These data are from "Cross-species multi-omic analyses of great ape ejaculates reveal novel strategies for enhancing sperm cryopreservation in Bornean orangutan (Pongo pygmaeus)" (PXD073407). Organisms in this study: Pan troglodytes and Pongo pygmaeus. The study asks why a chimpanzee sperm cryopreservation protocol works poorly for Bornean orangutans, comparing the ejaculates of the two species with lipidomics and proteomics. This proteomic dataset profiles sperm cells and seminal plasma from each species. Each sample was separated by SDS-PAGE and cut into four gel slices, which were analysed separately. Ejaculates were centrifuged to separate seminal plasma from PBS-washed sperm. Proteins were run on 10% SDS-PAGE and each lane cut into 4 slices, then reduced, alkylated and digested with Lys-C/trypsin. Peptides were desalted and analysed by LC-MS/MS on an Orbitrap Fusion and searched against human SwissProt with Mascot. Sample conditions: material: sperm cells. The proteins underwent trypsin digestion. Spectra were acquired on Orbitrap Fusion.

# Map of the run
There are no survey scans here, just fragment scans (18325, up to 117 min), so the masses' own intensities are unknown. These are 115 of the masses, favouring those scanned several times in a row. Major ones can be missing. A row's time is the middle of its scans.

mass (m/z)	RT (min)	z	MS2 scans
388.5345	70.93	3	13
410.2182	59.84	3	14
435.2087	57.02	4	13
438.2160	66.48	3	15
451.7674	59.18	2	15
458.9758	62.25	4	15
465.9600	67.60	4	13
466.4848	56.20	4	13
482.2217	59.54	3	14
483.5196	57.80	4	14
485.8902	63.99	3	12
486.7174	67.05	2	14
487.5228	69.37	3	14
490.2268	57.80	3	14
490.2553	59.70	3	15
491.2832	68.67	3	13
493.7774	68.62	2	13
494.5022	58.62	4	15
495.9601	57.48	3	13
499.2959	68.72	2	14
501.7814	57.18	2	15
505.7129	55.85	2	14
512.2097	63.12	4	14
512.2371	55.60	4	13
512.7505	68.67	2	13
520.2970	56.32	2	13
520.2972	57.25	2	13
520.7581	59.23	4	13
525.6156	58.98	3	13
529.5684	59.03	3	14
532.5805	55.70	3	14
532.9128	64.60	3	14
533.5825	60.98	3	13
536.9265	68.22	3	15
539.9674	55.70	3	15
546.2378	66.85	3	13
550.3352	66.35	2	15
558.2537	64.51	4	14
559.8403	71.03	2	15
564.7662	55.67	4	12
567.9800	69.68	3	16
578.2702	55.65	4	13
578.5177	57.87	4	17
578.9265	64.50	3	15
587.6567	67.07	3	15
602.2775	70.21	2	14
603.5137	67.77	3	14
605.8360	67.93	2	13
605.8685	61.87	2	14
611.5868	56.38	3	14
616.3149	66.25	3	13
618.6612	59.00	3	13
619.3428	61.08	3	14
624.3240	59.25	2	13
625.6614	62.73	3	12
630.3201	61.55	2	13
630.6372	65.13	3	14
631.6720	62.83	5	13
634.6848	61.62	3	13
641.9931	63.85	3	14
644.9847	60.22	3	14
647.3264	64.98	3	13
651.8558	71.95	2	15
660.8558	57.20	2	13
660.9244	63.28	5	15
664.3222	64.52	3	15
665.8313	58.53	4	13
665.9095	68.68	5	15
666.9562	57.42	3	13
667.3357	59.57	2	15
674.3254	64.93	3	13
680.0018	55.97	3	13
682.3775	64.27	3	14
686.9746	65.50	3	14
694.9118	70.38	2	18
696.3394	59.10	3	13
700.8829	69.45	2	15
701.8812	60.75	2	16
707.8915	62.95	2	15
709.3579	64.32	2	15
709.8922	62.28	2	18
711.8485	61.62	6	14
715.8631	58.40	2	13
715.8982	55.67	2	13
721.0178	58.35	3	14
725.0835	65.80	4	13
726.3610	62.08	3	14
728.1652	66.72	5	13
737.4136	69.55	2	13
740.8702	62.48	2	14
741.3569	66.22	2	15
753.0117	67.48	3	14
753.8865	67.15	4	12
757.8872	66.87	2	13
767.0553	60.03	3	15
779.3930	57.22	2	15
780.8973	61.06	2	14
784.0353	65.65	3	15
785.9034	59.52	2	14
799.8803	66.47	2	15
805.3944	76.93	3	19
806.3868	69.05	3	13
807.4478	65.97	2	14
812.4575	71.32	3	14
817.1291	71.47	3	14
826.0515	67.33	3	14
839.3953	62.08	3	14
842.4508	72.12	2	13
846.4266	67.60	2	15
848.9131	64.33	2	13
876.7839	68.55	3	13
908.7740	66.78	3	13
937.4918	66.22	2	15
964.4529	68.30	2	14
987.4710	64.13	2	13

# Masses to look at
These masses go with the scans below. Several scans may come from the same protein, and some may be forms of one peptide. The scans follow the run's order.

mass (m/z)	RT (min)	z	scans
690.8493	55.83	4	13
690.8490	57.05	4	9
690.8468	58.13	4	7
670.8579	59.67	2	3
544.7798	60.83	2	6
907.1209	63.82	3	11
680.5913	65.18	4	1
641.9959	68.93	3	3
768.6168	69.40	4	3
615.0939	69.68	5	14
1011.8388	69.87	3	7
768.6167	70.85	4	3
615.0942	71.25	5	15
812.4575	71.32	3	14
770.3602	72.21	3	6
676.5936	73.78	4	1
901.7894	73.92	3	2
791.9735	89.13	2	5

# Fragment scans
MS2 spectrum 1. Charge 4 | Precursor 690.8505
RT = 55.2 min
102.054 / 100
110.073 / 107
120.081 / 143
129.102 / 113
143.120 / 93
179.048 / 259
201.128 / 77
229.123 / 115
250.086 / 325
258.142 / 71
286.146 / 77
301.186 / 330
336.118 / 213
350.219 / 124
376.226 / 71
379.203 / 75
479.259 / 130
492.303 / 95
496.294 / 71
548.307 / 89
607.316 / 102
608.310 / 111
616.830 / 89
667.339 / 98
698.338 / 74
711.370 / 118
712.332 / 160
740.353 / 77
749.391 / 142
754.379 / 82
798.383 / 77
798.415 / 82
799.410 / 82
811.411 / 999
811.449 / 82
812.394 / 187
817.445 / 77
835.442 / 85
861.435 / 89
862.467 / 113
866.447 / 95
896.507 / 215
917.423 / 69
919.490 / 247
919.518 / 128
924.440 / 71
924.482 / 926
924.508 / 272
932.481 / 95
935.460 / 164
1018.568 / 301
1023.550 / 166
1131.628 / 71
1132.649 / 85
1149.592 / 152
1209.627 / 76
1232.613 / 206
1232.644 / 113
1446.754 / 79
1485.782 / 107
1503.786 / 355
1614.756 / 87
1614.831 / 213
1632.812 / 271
First choice: unknown

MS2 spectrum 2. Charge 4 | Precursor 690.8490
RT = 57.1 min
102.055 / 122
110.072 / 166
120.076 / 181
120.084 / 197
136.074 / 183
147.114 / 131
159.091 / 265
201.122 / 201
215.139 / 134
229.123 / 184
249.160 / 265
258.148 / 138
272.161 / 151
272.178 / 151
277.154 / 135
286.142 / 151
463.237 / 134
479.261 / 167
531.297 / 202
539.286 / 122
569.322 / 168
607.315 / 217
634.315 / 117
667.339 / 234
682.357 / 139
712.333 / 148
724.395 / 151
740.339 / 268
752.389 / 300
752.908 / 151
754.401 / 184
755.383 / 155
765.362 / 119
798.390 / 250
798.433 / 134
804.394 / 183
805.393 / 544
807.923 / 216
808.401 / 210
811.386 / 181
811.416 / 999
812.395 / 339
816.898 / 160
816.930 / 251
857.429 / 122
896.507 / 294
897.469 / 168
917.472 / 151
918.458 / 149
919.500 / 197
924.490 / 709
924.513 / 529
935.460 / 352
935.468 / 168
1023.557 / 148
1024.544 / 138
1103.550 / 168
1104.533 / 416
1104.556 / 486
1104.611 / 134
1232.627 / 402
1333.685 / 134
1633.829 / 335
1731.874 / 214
First choice: VIHEQFGIVEGLM[Carbamidomethyl]TTIHSYTATQK
Confidence: 35%
Could also be: none
From: Glyceraldehyde-3-phosphate dehydrogenase (GAPDHS, H2QG30), if the peptide is right
Fragment assignments:
| m/z | ion |
|---|---|
| 102.055 | imm E |
| 110.072 | imm H |
| 120.084 | imm F |
| 136.074 | imm Y |
| 147.114 | y1 |
| 258.148 | y2-NH3 |
| 479.261 | b4 |
| 607.315 | b5 |
| 754.401 | b6 |
| 798.390 | y7 |
| 804.394 | y21^3 |
| 811.416 | b7 |
| 924.490 | b8 |
| 935.460 | y8 |
| 1023.557 | b9 |
| 1232.627 | y11-H2O |

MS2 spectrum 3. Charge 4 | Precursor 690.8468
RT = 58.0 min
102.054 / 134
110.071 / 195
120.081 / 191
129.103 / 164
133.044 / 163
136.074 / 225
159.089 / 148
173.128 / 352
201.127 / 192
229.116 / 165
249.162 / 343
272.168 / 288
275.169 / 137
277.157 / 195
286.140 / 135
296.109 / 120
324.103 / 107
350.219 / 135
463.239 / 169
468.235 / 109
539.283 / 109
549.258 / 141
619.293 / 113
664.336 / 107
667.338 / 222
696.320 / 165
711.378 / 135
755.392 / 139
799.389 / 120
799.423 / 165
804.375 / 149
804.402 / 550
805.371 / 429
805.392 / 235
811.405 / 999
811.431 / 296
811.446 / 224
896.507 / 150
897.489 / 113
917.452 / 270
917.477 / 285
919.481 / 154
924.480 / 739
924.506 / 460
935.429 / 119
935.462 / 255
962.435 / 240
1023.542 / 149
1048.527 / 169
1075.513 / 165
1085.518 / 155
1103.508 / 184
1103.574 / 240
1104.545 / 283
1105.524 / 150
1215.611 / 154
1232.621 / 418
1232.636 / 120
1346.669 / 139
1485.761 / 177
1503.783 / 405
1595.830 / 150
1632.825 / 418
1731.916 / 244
First choice: VIHEQFGIVEGLM[Carbamidomethyl]TTIHSYTATQK
Confidence: 35%
Could also be: none
From: Glyceraldehyde-3-phosphate dehydrogenase (GAPDHS, H2QG30), if the peptide is right
Fragment assignments:
| m/z | ion |
|---|---|
| 102.054 | imm E |
| 110.071 | imm H |
| 120.081 | imm F |
| 129.103 | y1-H2O |
| 136.074 | imm Y |
| 275.169 | y2 |
| 286.140 | int VEG |
| 350.219 | b3 |
| 468.235 | y8^2 |
| 711.378 | y6 |
| 804.402 | y21^3 |
| 811.405 | b7 |
| 917.452 | y8-H2O |
| 924.506 | b8 |
| 935.462 | y8 |
| 1023.542 | b9 |
| 1048.527 | y9 |
| 1232.621 | y11-H2O |

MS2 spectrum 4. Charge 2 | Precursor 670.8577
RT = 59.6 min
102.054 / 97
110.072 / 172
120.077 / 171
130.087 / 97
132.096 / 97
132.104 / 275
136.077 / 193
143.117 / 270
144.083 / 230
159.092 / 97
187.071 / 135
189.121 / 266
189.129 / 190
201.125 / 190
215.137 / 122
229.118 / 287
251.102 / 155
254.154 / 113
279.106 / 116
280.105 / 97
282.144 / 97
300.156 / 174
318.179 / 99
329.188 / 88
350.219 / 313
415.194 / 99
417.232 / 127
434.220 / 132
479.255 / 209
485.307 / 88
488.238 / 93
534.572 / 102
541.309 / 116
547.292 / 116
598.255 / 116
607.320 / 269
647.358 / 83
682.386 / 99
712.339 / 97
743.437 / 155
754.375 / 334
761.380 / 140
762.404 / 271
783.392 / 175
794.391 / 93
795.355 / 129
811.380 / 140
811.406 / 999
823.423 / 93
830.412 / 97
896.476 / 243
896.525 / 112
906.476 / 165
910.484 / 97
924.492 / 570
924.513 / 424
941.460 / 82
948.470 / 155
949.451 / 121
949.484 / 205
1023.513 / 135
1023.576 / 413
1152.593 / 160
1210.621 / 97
First choice: VIHEQFGIVEGL
Confidence: 99%
Could also be: none
From: Glyceraldehyde-3-phosphate dehydrogenase (GAPDHS, H2QG30)
Fragment assignments:
| m/z | ion |
|---|---|
| 102.054 | imm E |
| 110.072 | imm H |
| 132.104 | y1 |
| 189.121 | y2 |
| 300.156 | y3-H2O |
| 318.179 | int FGI |
| 350.219 | b3 |
| 417.232 | y4 |
| 479.255 | b4 |
| 607.320 | b5 |
| 754.375 | b6 |
| 794.391 | b7-NH3 |
| 811.406 | b7 |
| 906.476 | b8-H2O |
| 924.492 | b8 |
| 1023.576 | b9 |
| 1152.593 | b10 |

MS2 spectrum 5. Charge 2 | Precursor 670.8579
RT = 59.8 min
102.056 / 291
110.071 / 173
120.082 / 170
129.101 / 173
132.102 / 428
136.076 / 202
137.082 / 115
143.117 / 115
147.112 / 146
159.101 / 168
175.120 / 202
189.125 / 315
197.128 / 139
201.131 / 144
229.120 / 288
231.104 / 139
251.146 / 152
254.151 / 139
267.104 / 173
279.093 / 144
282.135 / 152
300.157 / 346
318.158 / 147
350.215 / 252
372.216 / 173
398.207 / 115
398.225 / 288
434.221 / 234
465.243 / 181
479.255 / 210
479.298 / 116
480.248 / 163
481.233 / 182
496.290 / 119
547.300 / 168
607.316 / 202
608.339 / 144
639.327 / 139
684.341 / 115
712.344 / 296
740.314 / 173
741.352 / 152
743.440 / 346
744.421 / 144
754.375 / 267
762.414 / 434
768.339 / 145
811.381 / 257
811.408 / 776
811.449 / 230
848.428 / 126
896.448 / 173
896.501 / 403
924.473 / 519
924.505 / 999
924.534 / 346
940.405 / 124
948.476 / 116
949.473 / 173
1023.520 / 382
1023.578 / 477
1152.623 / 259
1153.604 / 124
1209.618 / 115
Same precursor as scan 4 and at about the same time. The peaks in common include that scan's b4, b5, b6, b7, b8, b9, y1 and y2.
First choice: VIHEQFGIVEGL
Confidence: 99%
Could also be: none
From: Glyceraldehyde-3-phosphate dehydrogenase (GAPDHS, H2QG30)
Fragment assignments:
| m/z | ion |
|---|---|
| 102.056 | imm E |
| 110.071 | imm H |
| 120.082 | imm F |
| 132.102 | y1 |
| 189.125 | y2 |
| 300.157 | y3-H2O |
| 350.215 | b3 |
| 479.255 | b4 |
| 607.316 | b5 |
| 754.375 | b6 |
| 811.408 | b7 |
| 896.501 | a8 |
| 924.505 | b8 |
| 1023.578 | b9 |
| 1152.623 | b10 |
| 1209.618 | b11 |

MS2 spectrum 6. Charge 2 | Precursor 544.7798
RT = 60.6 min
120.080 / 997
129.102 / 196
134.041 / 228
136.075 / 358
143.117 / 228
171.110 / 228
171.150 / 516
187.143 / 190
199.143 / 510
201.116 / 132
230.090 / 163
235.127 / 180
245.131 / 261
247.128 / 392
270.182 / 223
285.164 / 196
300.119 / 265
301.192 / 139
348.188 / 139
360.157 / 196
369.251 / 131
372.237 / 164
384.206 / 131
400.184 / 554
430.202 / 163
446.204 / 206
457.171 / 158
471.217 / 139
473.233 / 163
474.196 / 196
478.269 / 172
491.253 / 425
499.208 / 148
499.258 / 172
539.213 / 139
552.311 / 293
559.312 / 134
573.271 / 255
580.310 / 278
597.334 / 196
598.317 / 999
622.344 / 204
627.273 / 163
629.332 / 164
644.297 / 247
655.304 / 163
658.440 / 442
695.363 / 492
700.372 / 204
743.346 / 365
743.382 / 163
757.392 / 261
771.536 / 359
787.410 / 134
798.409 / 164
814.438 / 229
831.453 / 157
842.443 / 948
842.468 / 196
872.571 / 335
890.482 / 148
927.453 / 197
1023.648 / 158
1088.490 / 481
First choice: VVAVNDPFID
Confidence: 99%
Could also be: none
From: Glyceraldehyde-3-phosphate dehydrogenase (GAPDHS, H2QG30)
Fragment assignments:
| m/z | ion |
|---|---|
| 120.080 | imm F |
| 171.150 | a2 |
| 199.143 | b2 |
| 247.128 | y2 |
| 270.182 | b3 |
| 360.157 | int DPF |
| 369.251 | b4 |
| 400.184 | int AVND |
| 473.233 | y4-H2O |
| 474.196 | int NDPF |
| 491.253 | y4 |
| 580.310 | b6-H2O |
| 598.317 | b6 |
| 695.363 | b7 |
| 842.443 | b8 |

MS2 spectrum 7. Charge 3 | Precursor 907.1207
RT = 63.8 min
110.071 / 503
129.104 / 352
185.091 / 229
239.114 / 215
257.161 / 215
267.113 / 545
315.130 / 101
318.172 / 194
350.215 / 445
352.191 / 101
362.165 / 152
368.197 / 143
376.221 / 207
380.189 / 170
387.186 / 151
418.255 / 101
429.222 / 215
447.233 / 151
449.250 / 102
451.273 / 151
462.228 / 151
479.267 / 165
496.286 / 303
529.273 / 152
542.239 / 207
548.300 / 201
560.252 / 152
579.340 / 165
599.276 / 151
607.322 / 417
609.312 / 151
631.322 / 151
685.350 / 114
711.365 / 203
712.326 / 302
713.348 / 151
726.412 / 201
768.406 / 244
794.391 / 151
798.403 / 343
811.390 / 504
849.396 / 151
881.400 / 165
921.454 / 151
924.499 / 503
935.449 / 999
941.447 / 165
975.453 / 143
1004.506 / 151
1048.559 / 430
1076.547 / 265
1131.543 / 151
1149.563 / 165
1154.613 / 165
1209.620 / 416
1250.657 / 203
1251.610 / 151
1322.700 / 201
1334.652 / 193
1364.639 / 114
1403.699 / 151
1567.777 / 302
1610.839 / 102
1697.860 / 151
Against scan 5, the neutral mass is about 1378.64 Da heavier. The peaks in common include that scan's b3, b4, b5, b8 and b11. Moved by the same mass: scan 5's y2 to 1567.777 (y14 here).
First choice: VIHEQFGIVEGLM[Oxidation]TTIHSYTATQK
Confidence: 99%
Could also be: none
From: Glyceraldehyde-3-phosphate dehydrogenase (GAPDHS, H2QG30)
Fragment assignments:
| m/z | ion |
|---|---|
| 110.071 | imm H |
| 129.104 | y1-H2O |
| 257.161 | y2-H2O |
| 350.215 | b3 |
| 376.221 | y3 |
| 479.267 | b4 |
| 542.239 | int HEQF |
| 548.300 | y5 |
| 607.322 | b5 |
| 711.365 | y6 |
| 794.391 | b7-NH3 |
| 798.403 | y7 |
| 924.499 | b8 |
| 935.449 | y8 |
| 1048.559 | y9 |
| 1209.620 | b11 |
| 1250.657 | y11 |
| 1322.700 | b12 |
| 1567.777 | y14 |

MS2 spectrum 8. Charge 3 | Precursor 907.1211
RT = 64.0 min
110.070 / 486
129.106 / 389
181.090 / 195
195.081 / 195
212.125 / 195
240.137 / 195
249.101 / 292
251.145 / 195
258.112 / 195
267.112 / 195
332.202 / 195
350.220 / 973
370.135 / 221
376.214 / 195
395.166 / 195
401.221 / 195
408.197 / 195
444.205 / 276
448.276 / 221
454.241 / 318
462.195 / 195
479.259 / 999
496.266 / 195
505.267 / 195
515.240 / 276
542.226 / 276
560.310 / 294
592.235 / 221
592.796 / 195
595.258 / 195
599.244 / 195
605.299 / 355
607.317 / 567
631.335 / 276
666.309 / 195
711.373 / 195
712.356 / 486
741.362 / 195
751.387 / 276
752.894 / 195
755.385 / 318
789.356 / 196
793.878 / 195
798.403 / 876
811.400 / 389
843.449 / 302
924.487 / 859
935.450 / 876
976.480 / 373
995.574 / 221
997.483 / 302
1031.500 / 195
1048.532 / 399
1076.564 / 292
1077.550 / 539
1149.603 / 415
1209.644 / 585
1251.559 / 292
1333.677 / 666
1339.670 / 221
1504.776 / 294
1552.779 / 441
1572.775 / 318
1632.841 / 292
The same precursor as scan 7 and at about the same time. The peaks in common include scan 7's b4, b5, b8, b11, y3, y6, y7 and y8.
First choice: VIHEQFGIVEGLM[Oxidation]TTIHSYTATQK
Confidence: 99%
Could also be: none
From: Glyceraldehyde-3-phosphate dehydrogenase (GAPDHS, H2QG30)
Fragment assignments:
| m/z | ion |
|---|---|
| 110.070 | imm H |
| 240.137 | b4^2 |
| 332.202 | b3-H2O |
| 350.220 | b3 |
| 376.214 | y3 |
| 395.166 | int HEQ |
| 454.241 | b8-NH3^2 |
| 462.195 | int EQFG |
| 479.259 | b4 |
| 607.317 | b5 |
| 711.373 | y6 |
| 798.403 | y7 |
| 811.400 | b7 |
| 924.487 | b8 |
| 935.450 | y8 |
| 1031.500 | y9-NH3 |
| 1048.532 | y9 |
| 1077.550 | b19-H2O^2 |
| 1149.603 | y10 |
| 1209.644 | b11 |
| 1333.677 | y12-CH4SO |
| 1552.779 | b14-H2O |

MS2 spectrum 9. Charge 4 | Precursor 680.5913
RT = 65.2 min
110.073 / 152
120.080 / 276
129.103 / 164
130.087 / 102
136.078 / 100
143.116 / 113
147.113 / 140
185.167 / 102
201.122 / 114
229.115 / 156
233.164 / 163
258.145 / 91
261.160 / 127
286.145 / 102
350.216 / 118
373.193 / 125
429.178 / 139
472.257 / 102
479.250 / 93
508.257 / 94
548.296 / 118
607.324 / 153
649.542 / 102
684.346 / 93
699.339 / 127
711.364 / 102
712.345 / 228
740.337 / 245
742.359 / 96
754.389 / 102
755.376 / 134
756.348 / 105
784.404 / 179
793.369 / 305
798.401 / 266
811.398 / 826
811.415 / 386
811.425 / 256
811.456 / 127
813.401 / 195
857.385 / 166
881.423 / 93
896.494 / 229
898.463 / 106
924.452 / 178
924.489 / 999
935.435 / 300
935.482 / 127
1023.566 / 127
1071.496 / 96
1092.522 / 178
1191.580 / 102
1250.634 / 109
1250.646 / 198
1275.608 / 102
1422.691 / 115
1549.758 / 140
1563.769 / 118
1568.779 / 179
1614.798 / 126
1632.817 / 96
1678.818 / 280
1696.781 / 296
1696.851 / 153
Same neutral mass as scan 7, in a different charge state. The peaks in common include that scan's b3, b5, b8, y5, y6, y7 and y11.
First choice: VIHEQFGIVEGLM[Oxidation]TTIHSYTATQK
Confidence: 99%
Could also be: none
From: Glyceraldehyde-3-phosphate dehydrogenase (GAPDHS, H2QG30)
Fragment assignments:
| m/z | ion |
|---|---|
| 110.073 | imm H |
| 120.080 | imm F |
| 129.103 | y1-H2O |
| 130.087 | y1-NH3 |
| 136.078 | imm Y |
| 147.113 | y1 |
| 185.167 | a2 |
| 258.145 | y2-NH3 |
| 350.216 | b3 |
| 508.257 | int IHEQ |
| 548.296 | y5 |
| 607.324 | b5 |
| 699.339 | y12^2 |
| 711.364 | y6 |
| 754.389 | b6 |
| 784.404 | y14^2 |
| 798.401 | y7 |
| 811.415 | b7 |
| 898.463 | y16^2 |
| 924.489 | b8 |
| 1023.566 | b9 |
| 1250.634 | y11 |
| 1549.758 | y14-H2O |
| 1632.817 | y15-CH4SO |
| 1678.818 | y15-H2O |
| 1696.851 | y15 |

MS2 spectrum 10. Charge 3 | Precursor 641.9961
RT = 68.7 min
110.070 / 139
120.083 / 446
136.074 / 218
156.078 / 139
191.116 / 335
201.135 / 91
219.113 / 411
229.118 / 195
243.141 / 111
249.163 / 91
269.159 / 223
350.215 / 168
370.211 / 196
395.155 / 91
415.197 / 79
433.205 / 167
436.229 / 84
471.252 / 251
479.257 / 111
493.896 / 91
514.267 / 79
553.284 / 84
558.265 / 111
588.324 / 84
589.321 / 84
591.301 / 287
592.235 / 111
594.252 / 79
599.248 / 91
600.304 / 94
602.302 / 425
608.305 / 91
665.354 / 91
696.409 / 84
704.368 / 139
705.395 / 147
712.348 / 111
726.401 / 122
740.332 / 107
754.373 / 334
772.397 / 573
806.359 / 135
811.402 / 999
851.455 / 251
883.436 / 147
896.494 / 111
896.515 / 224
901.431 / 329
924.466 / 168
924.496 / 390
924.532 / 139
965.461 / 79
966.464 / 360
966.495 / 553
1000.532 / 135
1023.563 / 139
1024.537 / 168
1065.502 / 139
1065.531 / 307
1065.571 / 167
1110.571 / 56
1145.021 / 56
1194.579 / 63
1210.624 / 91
Compared with scan 5, this peptide measures about 583.27 Da heavier. The peaks in common include scan 5's b3, b4, b6, b7, b8 and b9. Moved by the same mass: that scan's y2 to 772.397 (y7 here).
First choice: VIHEQFGIVEGLMTTIH
Confidence: 99%
Could also be: none
From: Glyceraldehyde-3-phosphate dehydrogenase (GAPDHS, H2QG30)
Fragment assignments:
| m/z | ion |
|---|---|
| 110.070 | imm H |
| 120.083 | imm F |
| 156.078 | y1 |
| 269.159 | y2 |
| 350.215 | b3 |
| 370.211 | y3 |
| 471.252 | y4 |
| 479.257 | b4 |
| 602.302 | y5 |
| 754.373 | b6 |
| 772.397 | y7 |
| 811.402 | b7 |
| 883.436 | y8-H2O |
| 896.494 | a8 |
| 901.431 | y8 |
| 924.496 | b8 |
| 1000.532 | y9 |
| 1023.563 | b9 |

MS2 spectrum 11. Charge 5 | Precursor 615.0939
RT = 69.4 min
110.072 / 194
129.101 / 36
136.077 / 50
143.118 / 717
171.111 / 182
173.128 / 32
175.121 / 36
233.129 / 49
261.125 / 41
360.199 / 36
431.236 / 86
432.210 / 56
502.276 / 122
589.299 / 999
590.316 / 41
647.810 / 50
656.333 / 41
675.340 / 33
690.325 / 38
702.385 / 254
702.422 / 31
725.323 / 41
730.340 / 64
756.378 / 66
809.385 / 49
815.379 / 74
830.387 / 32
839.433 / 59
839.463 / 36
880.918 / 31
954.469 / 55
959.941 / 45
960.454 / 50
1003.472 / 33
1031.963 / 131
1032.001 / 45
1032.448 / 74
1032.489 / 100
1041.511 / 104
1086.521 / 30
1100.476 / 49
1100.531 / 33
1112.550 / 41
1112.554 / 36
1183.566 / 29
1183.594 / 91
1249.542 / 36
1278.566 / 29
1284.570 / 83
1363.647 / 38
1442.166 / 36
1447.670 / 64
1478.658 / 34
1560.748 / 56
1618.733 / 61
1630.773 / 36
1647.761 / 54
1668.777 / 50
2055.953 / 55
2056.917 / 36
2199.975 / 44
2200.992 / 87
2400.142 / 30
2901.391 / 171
First choice: AVGSPYVVESTGVYLSIQAASDHISAGAQR with a calcium ion in place of two protons (+37.947 Da); the site is not settled
Confidence: 90%
Could also be: none
From: Glyceraldehyde-3-phosphate dehydrogenase (GAPDHS, H2QG30)
Fragment assignments:
| m/z | ion |
|---|---|
| 110.072 | imm H |
| 136.077 | imm Y |
| 143.118 | a2 |
| 171.111 | b2 |
| 175.121 | y1 |
| 233.129 | int PY-CO |
| 261.125 | int PY |
| 431.236 | y4 |
| 502.276 | y5 |
| 589.299 | y6 |
| 647.810 | y13-NH3^2 |
| 656.333 | y13^2 |
| 702.385 | y7 |
| 756.378 | y15^2 |
| 839.463 | y8 |
| 954.469 | y9 |
| 1041.511 | y10 |
| 1112.550 | y11 |
| 1183.594 | y12 |
| 1284.570 | b13 |
| 1442.166 | y28-H2O^2 |
| 1447.670 | b14 |
| 1560.748 | b15 |
| 1647.761 | b16 |
| 2901.391 | y28 |

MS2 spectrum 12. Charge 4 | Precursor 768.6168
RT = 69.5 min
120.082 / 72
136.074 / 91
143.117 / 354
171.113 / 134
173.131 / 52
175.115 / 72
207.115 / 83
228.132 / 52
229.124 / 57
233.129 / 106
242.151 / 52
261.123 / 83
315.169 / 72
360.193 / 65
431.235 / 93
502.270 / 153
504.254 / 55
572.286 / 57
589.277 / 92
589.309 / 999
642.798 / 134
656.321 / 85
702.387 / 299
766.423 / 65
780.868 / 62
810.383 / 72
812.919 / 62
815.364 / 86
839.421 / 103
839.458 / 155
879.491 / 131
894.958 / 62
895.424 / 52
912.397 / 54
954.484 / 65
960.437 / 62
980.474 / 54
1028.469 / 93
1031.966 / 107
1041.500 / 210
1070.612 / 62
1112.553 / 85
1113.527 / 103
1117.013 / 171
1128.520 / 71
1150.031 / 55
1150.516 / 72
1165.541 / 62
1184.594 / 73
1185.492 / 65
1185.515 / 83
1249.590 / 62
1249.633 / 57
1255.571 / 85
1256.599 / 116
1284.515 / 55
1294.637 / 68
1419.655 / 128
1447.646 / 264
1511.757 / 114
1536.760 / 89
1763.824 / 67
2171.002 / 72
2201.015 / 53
Same neutral mass as scan 11, in a different charge state and at about the same time. The peaks in common include that scan's y5, y6, y7, y8, y9, y10, y11 and y13^2.
First choice: AVGSPYVVESTGVYLSIQAASDHISAGAQR + a calcium ion in place of two protons (+37.947 Da) (site open)
Confidence: 90%
Could also be: none
From: Glyceraldehyde-3-phosphate dehydrogenase (GAPDHS, H2QG30)
Fragment assignments:
| m/z | ion |
|---|---|
| 136.074 | imm Y |
| 143.117 | a2 |
| 171.113 | b2 |
| 228.132 | b3 |
| 233.129 | int PY-CO |
| 242.151 | int IQ |
| 261.123 | int PY |
| 315.169 | b4 |
| 360.193 | int PYV |
| 431.235 | y4 |
| 502.270 | y5 |
| 572.286 | y6-NH3 |
| 589.309 | y6 |
| 656.321 | y13^2 |
| 702.387 | y7 |
| 812.919 | y16^2 |
| 839.458 | y8 |
| 954.484 | y9 |
| 1041.500 | y10 |
| 1112.553 | y11 |
| 1150.031 | y22^2 |
| 1185.515 | b12 |
| 1294.637 | y13-NH3 |
| 1419.655 | a14 |
| 1447.646 | b14 |
| 1511.757 | y15 |

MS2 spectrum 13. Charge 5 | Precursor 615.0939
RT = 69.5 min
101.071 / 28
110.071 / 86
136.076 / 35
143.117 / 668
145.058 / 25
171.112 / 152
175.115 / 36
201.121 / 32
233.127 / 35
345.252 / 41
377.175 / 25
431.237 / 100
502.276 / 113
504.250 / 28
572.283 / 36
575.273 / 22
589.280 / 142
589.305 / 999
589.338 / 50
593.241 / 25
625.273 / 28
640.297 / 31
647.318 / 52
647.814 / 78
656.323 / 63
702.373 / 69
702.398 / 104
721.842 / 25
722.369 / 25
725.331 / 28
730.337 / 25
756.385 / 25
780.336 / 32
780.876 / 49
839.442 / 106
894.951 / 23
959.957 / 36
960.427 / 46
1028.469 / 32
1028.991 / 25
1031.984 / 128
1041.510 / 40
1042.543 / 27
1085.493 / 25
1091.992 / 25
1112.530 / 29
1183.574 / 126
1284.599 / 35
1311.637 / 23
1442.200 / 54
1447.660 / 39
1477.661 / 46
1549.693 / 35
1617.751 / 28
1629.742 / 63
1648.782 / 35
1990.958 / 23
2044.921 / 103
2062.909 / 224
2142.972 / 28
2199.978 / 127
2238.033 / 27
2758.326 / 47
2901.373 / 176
First choice: AVGSPYVVESTGVYLSIQAASDHISAGAQR with a calcium ion in place of two protons (+37.947 Da); the site is not settled
Confidence: 40%
Could also be: none
From: Glyceraldehyde-3-phosphate dehydrogenase (GAPDHS, H2QG30), if the peptide is right
Fragment assignments:
| m/z | ion |
|---|---|
| 101.071 | imm Q |
| 110.071 | imm H |
| 136.076 | imm Y |
| 143.117 | a2 |
| 171.112 | b2 |
| 431.237 | y4 |
| 502.276 | y5 |
| 572.283 | y6-NH3 |
| 575.273 | b6 |
| 589.305 | y6 |
| 647.318 | y13-H2O^2 |
| 647.814 | y13-NH3^2 |
| 656.323 | y13^2 |
| 702.398 | y7 |
| 756.385 | y15^2 |
| 839.442 | y8 |
| 1041.510 | y10 |
| 1112.530 | y11 |
| 1183.574 | y12 |
| 1284.599 | b13 |
| 1311.637 | y13 |
| 1442.200 | y28-H2O^2 |
| 1447.660 | b14 |
| 1629.742 | b16-H2O |
| 2901.373 | y28 |

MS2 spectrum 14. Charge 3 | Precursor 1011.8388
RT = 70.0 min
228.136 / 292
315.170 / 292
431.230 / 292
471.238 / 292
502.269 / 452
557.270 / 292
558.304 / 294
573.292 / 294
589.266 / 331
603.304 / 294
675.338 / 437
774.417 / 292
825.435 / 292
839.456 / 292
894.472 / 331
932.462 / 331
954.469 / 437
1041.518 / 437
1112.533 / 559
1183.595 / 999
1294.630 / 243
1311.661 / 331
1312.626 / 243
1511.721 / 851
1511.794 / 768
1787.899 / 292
Against scan 11, this peptide measures about 37.94 Da lighter. Shared peaks include scan 11's y4, y5, y8, y9, y10, y11 and y12.
First choice: AVGSPYVVESTGVYLSIQAASDHISAGAQR
Confidence: 90%
Could also be: none
From: Glyceraldehyde-3-phosphate dehydrogenase (GAPDHS, H2QG30)
Fragment assignments:
| m/z | ion |
|---|---|
| 228.136 | b3 |
| 315.170 | b4 |
| 431.230 | y4 |
| 502.269 | y5 |
| 557.270 | b6-H2O |
| 675.338 | int PYVVES |
| 839.456 | y8 |
| 894.472 | y17^2 |
| 954.469 | y9 |
| 1041.518 | y10 |
| 1112.533 | y11 |
| 1183.595 | y12 |
| 1294.630 | y13-NH3 |
| 1311.661 | y13 |
| 1511.794 | y15 |
| 1787.899 | y17 |

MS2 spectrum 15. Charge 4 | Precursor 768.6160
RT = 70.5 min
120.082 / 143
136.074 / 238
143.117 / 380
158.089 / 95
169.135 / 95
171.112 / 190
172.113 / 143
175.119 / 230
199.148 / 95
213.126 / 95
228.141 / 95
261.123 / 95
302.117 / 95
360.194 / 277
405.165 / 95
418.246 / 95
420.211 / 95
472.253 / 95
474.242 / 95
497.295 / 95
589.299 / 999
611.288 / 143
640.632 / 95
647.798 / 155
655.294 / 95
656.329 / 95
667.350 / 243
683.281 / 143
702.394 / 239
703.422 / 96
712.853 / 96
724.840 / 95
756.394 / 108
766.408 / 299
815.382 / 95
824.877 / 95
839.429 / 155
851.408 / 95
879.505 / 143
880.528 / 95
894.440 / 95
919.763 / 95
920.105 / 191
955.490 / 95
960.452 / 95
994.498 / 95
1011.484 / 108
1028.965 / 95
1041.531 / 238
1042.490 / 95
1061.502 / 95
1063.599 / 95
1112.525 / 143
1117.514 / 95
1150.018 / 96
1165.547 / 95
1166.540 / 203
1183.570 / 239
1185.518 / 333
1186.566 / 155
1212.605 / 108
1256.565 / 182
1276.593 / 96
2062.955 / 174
First choice: AVGSPYVVESTGVYLSIQAASDHISAGAQR, carrying a calcium ion in place of two protons (+37.947 Da) at an undetermined site
Confidence: 40%
Could also be: none
From: Glyceraldehyde-3-phosphate dehydrogenase (GAPDHS, H2QG30), if the peptide is right
Fragment assignments:
| m/z | ion |
|---|---|
| 136.074 | imm Y |
| 143.117 | a2 |
| 158.089 | y1-NH3 |
| 171.112 | b2 |
| 175.119 | y1 |
| 261.123 | int PY |
| 589.299 | y6 |
| 647.798 | y13-NH3^2 |
| 656.329 | y13^2 |
| 702.394 | y7 |
| 712.853 | y14^2 |
| 756.394 | y15^2 |
| 839.429 | y8 |
| 894.440 | y17^2 |
| 919.763 | y26^3 |
| 920.105 | y26^3 iso1 |
| 1112.525 | y11 |
| 1150.018 | y22^2 |
| 1165.547 | y12-H2O |
| 1166.540 | y12-NH3 |
| 1183.570 | y12 |
| 1185.518 | b12 |
| 1276.593 | b25-H2O^2 |

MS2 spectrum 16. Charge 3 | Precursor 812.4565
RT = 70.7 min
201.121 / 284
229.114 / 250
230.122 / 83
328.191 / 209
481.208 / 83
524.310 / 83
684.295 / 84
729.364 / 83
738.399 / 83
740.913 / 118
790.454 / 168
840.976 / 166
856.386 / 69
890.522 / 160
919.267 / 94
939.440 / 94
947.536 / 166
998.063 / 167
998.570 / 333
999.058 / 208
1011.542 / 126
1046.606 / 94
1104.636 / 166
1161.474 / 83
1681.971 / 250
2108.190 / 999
First choice: DIVLTNVTVVQLLR[Methyl]QPC[Carbamidomethyl]PVTR
Confidence: 35%
Could also be: none
From: Glyceraldehyde-3-phosphate dehydrogenase (GAPDHS, H2QG30), if the peptide is right
Fragment assignments:
| m/z | ion |
|---|---|
| 201.121 | a2 |
| 229.114 | b2 |
| 328.191 | b3 |
| 524.310 | b5-H2O |
| 729.364 | y6 |
| 738.399 | b7-NH3 |
| 740.913 | y12^2 |
| 790.454 | y13^2 |
| 840.976 | y14^2 |
| 890.522 | y15^2 |
| 947.536 | y16^2 |
| 998.063 | y17^2 |
| 998.570 | y17^2 iso1 |
| 2108.190 | y18 |

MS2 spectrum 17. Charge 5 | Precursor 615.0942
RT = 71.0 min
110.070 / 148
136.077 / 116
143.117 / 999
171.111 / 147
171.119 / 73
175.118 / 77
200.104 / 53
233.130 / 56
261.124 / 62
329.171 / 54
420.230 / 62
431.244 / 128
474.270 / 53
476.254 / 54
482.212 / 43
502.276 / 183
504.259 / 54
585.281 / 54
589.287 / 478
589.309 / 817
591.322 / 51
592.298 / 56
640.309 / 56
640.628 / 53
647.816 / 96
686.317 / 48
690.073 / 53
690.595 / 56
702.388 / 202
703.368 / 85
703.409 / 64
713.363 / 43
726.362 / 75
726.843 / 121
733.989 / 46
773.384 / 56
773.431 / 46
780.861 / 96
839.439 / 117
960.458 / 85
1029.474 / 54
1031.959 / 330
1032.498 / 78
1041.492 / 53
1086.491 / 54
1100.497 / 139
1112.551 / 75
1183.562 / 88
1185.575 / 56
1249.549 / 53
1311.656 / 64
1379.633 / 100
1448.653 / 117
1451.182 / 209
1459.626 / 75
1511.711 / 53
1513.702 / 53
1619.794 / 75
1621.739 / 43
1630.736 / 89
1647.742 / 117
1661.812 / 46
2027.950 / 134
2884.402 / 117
First choice: AVGSPYVVESTGVYLSIQAASDHISAGAQR with a potassium ion in place of a proton (+37.956 Da) (unlocalised)
Confidence: 40%
Could also be: none
From: Glyceraldehyde-3-phosphate dehydrogenase (GAPDHS, H2QG30), if the peptide is right
Fragment assignments:
| m/z | ion |
|---|---|
| 110.070 | imm H |
| 136.077 | imm Y |
| 143.117 | a2 |
| 171.111 | b2 |
| 175.118 | y1 |
| 200.104 | int QA |
| 233.130 | int PY-CO |
| 261.124 | int PY |
| 420.230 | y8^2 |
| 431.244 | y4 |
| 502.276 | y5 |
| 589.309 | y6 |
| 592.298 | y12^2 |
| 647.816 | y13-NH3^2 |
| 702.388 | y7 |
| 773.431 | b8 |
| 839.439 | y8 |
| 1041.492 | y10 |
| 1112.551 | y11 |
| 1183.562 | y12 |
| 1185.575 | b23^2 |
| 1311.656 | y13 |
| 1451.182 | y28^2 |
| 1647.742 | b16 |
| 2884.402 | y28-NH3 |

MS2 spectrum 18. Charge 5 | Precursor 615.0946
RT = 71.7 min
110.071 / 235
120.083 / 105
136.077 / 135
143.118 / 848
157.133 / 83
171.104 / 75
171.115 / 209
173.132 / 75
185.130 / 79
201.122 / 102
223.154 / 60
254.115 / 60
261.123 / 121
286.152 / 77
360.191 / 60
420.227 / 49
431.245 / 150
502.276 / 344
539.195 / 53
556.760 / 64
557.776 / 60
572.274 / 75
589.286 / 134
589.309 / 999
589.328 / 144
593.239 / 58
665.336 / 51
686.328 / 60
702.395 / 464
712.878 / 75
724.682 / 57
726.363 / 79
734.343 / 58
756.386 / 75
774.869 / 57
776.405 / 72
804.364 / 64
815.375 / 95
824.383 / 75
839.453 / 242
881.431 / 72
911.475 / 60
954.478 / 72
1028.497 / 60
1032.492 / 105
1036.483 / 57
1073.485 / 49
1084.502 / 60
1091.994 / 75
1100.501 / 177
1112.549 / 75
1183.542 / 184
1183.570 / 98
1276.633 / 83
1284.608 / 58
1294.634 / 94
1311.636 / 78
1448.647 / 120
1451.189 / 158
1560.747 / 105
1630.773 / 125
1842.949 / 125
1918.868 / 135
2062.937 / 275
First choice: AVGSPYVVESTGVYLSIQAASDHISAGAQR, carrying a potassium ion in place of a proton (+37.956 Da) at an undetermined site
Confidence: 40%
Could also be: none
From: Glyceraldehyde-3-phosphate dehydrogenase (GAPDHS, H2QG30), if the peptide is right
Fragment assignments:
| m/z | ion |
|---|---|
| 110.071 | imm H |
| 136.077 | imm Y |
| 143.118 | a2 |
| 171.115 | b2 |
| 261.123 | int PY |
| 286.152 | y2-NH3 |
| 420.227 | y8^2 |
| 431.245 | y4 |
| 502.276 | y5 |
| 572.274 | y6-NH3 |
| 589.309 | y6 |
| 702.395 | y7 |
| 712.878 | y14^2 |
| 756.386 | y15^2 |
| 839.453 | y8 |
| 954.478 | y9 |
| 1112.549 | y11 |
| 1183.570 | y12 |
| 1276.633 | b25-H2O^2 |
| 1284.608 | b13 |
| 1294.634 | y13-NH3 |
| 1311.636 | y13 |
| 1451.189 | y28^2 |
| 1560.747 | b15 |

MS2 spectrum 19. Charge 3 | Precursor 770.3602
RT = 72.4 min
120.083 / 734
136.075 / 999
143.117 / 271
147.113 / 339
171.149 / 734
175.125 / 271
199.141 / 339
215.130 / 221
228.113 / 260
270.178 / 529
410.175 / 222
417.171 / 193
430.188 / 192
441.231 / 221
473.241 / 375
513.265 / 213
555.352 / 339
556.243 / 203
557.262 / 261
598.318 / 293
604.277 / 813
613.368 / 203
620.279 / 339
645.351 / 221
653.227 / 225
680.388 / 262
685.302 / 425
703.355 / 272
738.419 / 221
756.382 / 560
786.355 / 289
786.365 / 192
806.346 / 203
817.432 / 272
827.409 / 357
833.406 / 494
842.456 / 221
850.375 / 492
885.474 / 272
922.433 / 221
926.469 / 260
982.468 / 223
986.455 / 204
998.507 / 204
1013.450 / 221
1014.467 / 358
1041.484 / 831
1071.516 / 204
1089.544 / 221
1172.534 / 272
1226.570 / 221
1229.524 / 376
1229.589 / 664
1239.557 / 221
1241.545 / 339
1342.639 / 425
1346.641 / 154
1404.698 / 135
Relative to scan 6, this peptide measures about 1220.51 Da heavier. The peaks in common include that scan's b2, b3, b6 and b8.
First choice: VVAVNDPFIDPEYM[Oxidation]VYM[Oxidation]FK
Confidence: 99%
Could also be: none
From: Glyceraldehyde-3-phosphate dehydrogenase (GAPDHS, H2QG30)
Fragment assignments:
| m/z | ion |
|---|---|
| 120.083 | imm F |
| 136.075 | imm Y |
| 147.113 | y1 |
| 171.149 | a2 |
| 199.141 | b2 |
| 270.178 | b3 |
| 410.175 | int YM[Oxidation]V |
| 473.241 | int DPFI |
| 598.318 | b6 |
| 604.277 | y4 |
| 620.279 | y9^2 |
| 703.355 | y5 |
| 842.456 | b8 |
| 850.375 | y6 |
| 1013.450 | y7 |
| 1239.557 | y9 |
Probably mixed in: VVIGMDVAASEFFR (2+, m/z 770.89): y7 827.409, y8 926.469, y10 1172.534, y12 1342.639

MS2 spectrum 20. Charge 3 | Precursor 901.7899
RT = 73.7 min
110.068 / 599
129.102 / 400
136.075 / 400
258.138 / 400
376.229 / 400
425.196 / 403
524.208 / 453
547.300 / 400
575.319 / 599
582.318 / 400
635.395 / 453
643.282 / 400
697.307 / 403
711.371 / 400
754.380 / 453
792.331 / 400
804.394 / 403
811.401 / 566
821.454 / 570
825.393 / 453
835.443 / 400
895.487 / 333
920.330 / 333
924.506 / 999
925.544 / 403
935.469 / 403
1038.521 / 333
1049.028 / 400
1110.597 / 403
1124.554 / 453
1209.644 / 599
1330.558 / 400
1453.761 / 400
Compared with scan 9, this peptide measures about 15.99 Da lighter. Recurring here: that scan's b6, b7, b8 and y6.
First choice: VIHEQFGIVEGLMTTIHSYTATQK
Confidence: 90%
Could also be: none
From: Glyceraldehyde-3-phosphate dehydrogenase (GAPDHS, H2QG30)
Fragment assignments:
| m/z | ion |
|---|---|
| 129.102 | y1-H2O |
| 136.075 | imm Y |
| 711.371 | y6 |
| 754.380 | b6 |
| 811.401 | b7 |
| 924.506 | b8 |
| 935.469 | y8 |
| 1049.028 | y19^2 |
| 1209.644 | b11 |
| 1453.761 | b13 |

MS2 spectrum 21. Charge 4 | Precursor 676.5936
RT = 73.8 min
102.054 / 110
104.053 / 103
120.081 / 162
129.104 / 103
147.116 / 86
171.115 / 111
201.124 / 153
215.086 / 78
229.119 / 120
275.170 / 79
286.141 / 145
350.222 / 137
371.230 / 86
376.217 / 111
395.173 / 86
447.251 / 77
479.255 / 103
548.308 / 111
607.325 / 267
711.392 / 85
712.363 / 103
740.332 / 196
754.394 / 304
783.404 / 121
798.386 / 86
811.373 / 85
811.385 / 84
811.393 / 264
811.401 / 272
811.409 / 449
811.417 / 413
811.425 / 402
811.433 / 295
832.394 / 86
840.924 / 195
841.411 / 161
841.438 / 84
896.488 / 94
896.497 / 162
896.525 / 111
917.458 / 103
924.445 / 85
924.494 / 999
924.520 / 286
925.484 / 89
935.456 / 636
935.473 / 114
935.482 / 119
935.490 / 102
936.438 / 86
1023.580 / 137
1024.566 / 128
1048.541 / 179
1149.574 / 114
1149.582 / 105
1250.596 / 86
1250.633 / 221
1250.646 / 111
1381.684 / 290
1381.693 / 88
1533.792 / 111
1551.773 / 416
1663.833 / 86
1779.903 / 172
Same neutral mass as scan 20, in a different charge state and at about the same time. Shared peaks include scan 20's b6, b7, b8 and y8.
First choice: VIHEQFGIVEGLMTTIHSYTATQK
Confidence: 99%
Could also be: none
From: Glyceraldehyde-3-phosphate dehydrogenase (GAPDHS, H2QG30)
Fragment assignments:
| m/z | ion |
|---|---|
| 102.054 | imm E |
| 104.053 | imm M |
| 120.081 | imm F |
| 171.115 | int GI |
| 201.124 | int VE-CO |
| 229.119 | int VE |
| 275.170 | y2 |
| 286.141 | int VEG |
| 350.222 | b3 |
| 376.217 | y3 |
| 447.251 | y4 |
| 479.255 | b4 |
| 548.308 | y5 |
| 607.325 | b5 |
| 754.394 | b6 |
| 798.386 | y7 |
| 811.409 | b7 |
| 832.394 | y15-NH3^2 |
| 840.924 | y15^2 |
| 896.497 | a8 |
| 917.458 | y8-H2O |
| 924.494 | b8 |
| 935.456 | y8 |
| 1023.580 | b9 |
| 1048.541 | y9 |
| 1149.582 | y10 |
| 1250.633 | y11 |
| 1381.684 | y12 |
| 1533.792 | y14-H2O |
| 1551.773 | y14 |
| 1779.903 | y16 |

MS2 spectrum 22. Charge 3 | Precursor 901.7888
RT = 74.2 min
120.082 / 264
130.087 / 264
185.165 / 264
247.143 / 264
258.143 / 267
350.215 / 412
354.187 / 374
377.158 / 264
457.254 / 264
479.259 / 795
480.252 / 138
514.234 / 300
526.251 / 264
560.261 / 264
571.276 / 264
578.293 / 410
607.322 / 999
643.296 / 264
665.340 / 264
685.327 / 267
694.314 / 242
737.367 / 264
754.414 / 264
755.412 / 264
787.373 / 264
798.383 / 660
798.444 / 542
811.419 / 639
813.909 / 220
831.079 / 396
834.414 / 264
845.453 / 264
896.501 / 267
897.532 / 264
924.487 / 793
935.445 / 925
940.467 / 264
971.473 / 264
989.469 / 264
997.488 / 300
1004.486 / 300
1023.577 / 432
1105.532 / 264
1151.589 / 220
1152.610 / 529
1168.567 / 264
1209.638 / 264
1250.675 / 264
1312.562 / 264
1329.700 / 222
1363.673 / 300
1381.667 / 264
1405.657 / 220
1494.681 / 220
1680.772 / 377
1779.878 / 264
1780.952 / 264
The same neutral mass as scan 21, in a different charge state and at about the same time. The peaks in common include scan 21's b4, b5, b7, b8, b9, y8, y12 and y16.
First choice: VIHEQFGIVEGLMTTIHSYTATQK
Confidence: 90%
Could also be: none
From: Glyceraldehyde-3-phosphate dehydrogenase (GAPDHS, H2QG30)
Fragment assignments:
| m/z | ion |
|---|---|
| 120.082 | imm F |
| 130.087 | y1-NH3 |
| 185.165 | a2 |
| 258.143 | y2-NH3 |
| 350.215 | b3 |
| 479.259 | b4 |
| 607.322 | b5 |
| 737.367 | b6-NH3 |
| 811.419 | b7 |
| 831.079 | y22^3 |
| 896.501 | a8 |
| 924.487 | b8 |
| 935.445 | y8 |
| 1023.577 | b9 |
| 1152.610 | b10 |
| 1168.567 | y21-H2O^2 |
| 1209.638 | b11 |
| 1363.673 | y12-H2O |
| 1381.667 | y12 |
| 1779.878 | y16 |

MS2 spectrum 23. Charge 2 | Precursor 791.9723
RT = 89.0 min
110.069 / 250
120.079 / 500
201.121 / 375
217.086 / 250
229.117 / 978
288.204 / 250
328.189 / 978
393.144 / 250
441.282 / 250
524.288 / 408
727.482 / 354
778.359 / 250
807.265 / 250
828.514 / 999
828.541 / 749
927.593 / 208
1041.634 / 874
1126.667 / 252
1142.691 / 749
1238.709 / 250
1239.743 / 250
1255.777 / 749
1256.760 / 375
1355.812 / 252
First choice: DIVLTNVTVVQLLR
Confidence: 99%
Could also be: none
From: Glyceraldehyde-3-phosphate dehydrogenase (GAPDHS, H2QG30)
Fragment assignments:
| m/z | ion |
|---|---|
| 201.121 | a2 |
| 229.117 | b2 |
| 288.204 | y2 |
| 328.189 | b3 |
| 727.482 | y6 |
| 828.541 | y7 |
| 927.593 | y8 |
| 1041.634 | y9 |
| 1142.691 | y10 |
| 1255.777 | y11 |

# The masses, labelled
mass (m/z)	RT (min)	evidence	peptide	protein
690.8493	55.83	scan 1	unknown	-
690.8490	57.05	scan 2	VIHEQFGIVEGLM[Carbamidomethyl]TTIHSYTATQK (only a guess)	GAPDHS, if the peptide is right
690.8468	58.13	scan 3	VIHEQFGIVEGLM[Carbamidomethyl]TTIHSYTATQK (only a guess)	GAPDHS, if the peptide is right
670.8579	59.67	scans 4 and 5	VIHEQFGIVEGL	GAPDHS
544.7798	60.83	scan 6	VVAVNDPFID	GAPDHS
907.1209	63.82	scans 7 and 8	VIHEQFGIVEGLM[Oxidation]TTIHSYTATQK	GAPDHS
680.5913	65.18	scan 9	VIHEQFGIVEGLM[Oxidation]TTIHSYTATQK	GAPDHS
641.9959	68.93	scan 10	VIHEQFGIVEGLMTTIH	GAPDHS
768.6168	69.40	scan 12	AVGSPYVVESTGVYLSIQAASDHISAGAQR + a calcium ion in place of two protons (+37.947 Da) (site open)	GAPDHS
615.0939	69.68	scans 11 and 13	AVGSPYVVESTGVYLSIQAASDHISAGAQR and a calcium ion in place of two protons (+37.947 Da), position not fixed by the fragments	GAPDHS
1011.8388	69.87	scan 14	AVGSPYVVESTGVYLSIQAASDHISAGAQR	GAPDHS
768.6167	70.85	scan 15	AVGSPYVVESTGVYLSIQAASDHISAGAQR with a calcium ion in place of two protons (+37.947 Da); the site is not settled (only a guess)	GAPDHS, if the peptide is right
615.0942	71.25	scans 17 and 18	AVGSPYVVESTGVYLSIQAASDHISAGAQR with a potassium ion in place of a proton (+37.956 Da); the site is not settled (only a guess)	GAPDHS, if the peptide is right
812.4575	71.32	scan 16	DIVLTNVTVVQLLR[Methyl]QPC[Carbamidomethyl]PVTR (only a guess)	GAPDHS, if the peptide is right
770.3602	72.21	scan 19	VVAVNDPFIDPEYM[Oxidation]VYM[Oxidation]FK	GAPDHS
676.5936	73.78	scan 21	VIHEQFGIVEGLMTTIHSYTATQK	GAPDHS
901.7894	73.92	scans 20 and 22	VIHEQFGIVEGLMTTIHSYTATQK	GAPDHS
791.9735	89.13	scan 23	DIVLTNVTVVQLLR	GAPDHS

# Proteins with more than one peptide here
- Scans 4, 5, 6, 7, 8, 9, 10, 11, 12, 14, 19, 20, 21, 22 and 23: 7 peptides of Glyceraldehyde-3-phosphate dehydrogenase (GAPDHS, H2QG30). These scans cover residues 5-18, 101-119, 160-189 and 235-258 of its 408 residues. Scans 2, 3, 13, 15, 16, 17 and 18 may belong here too.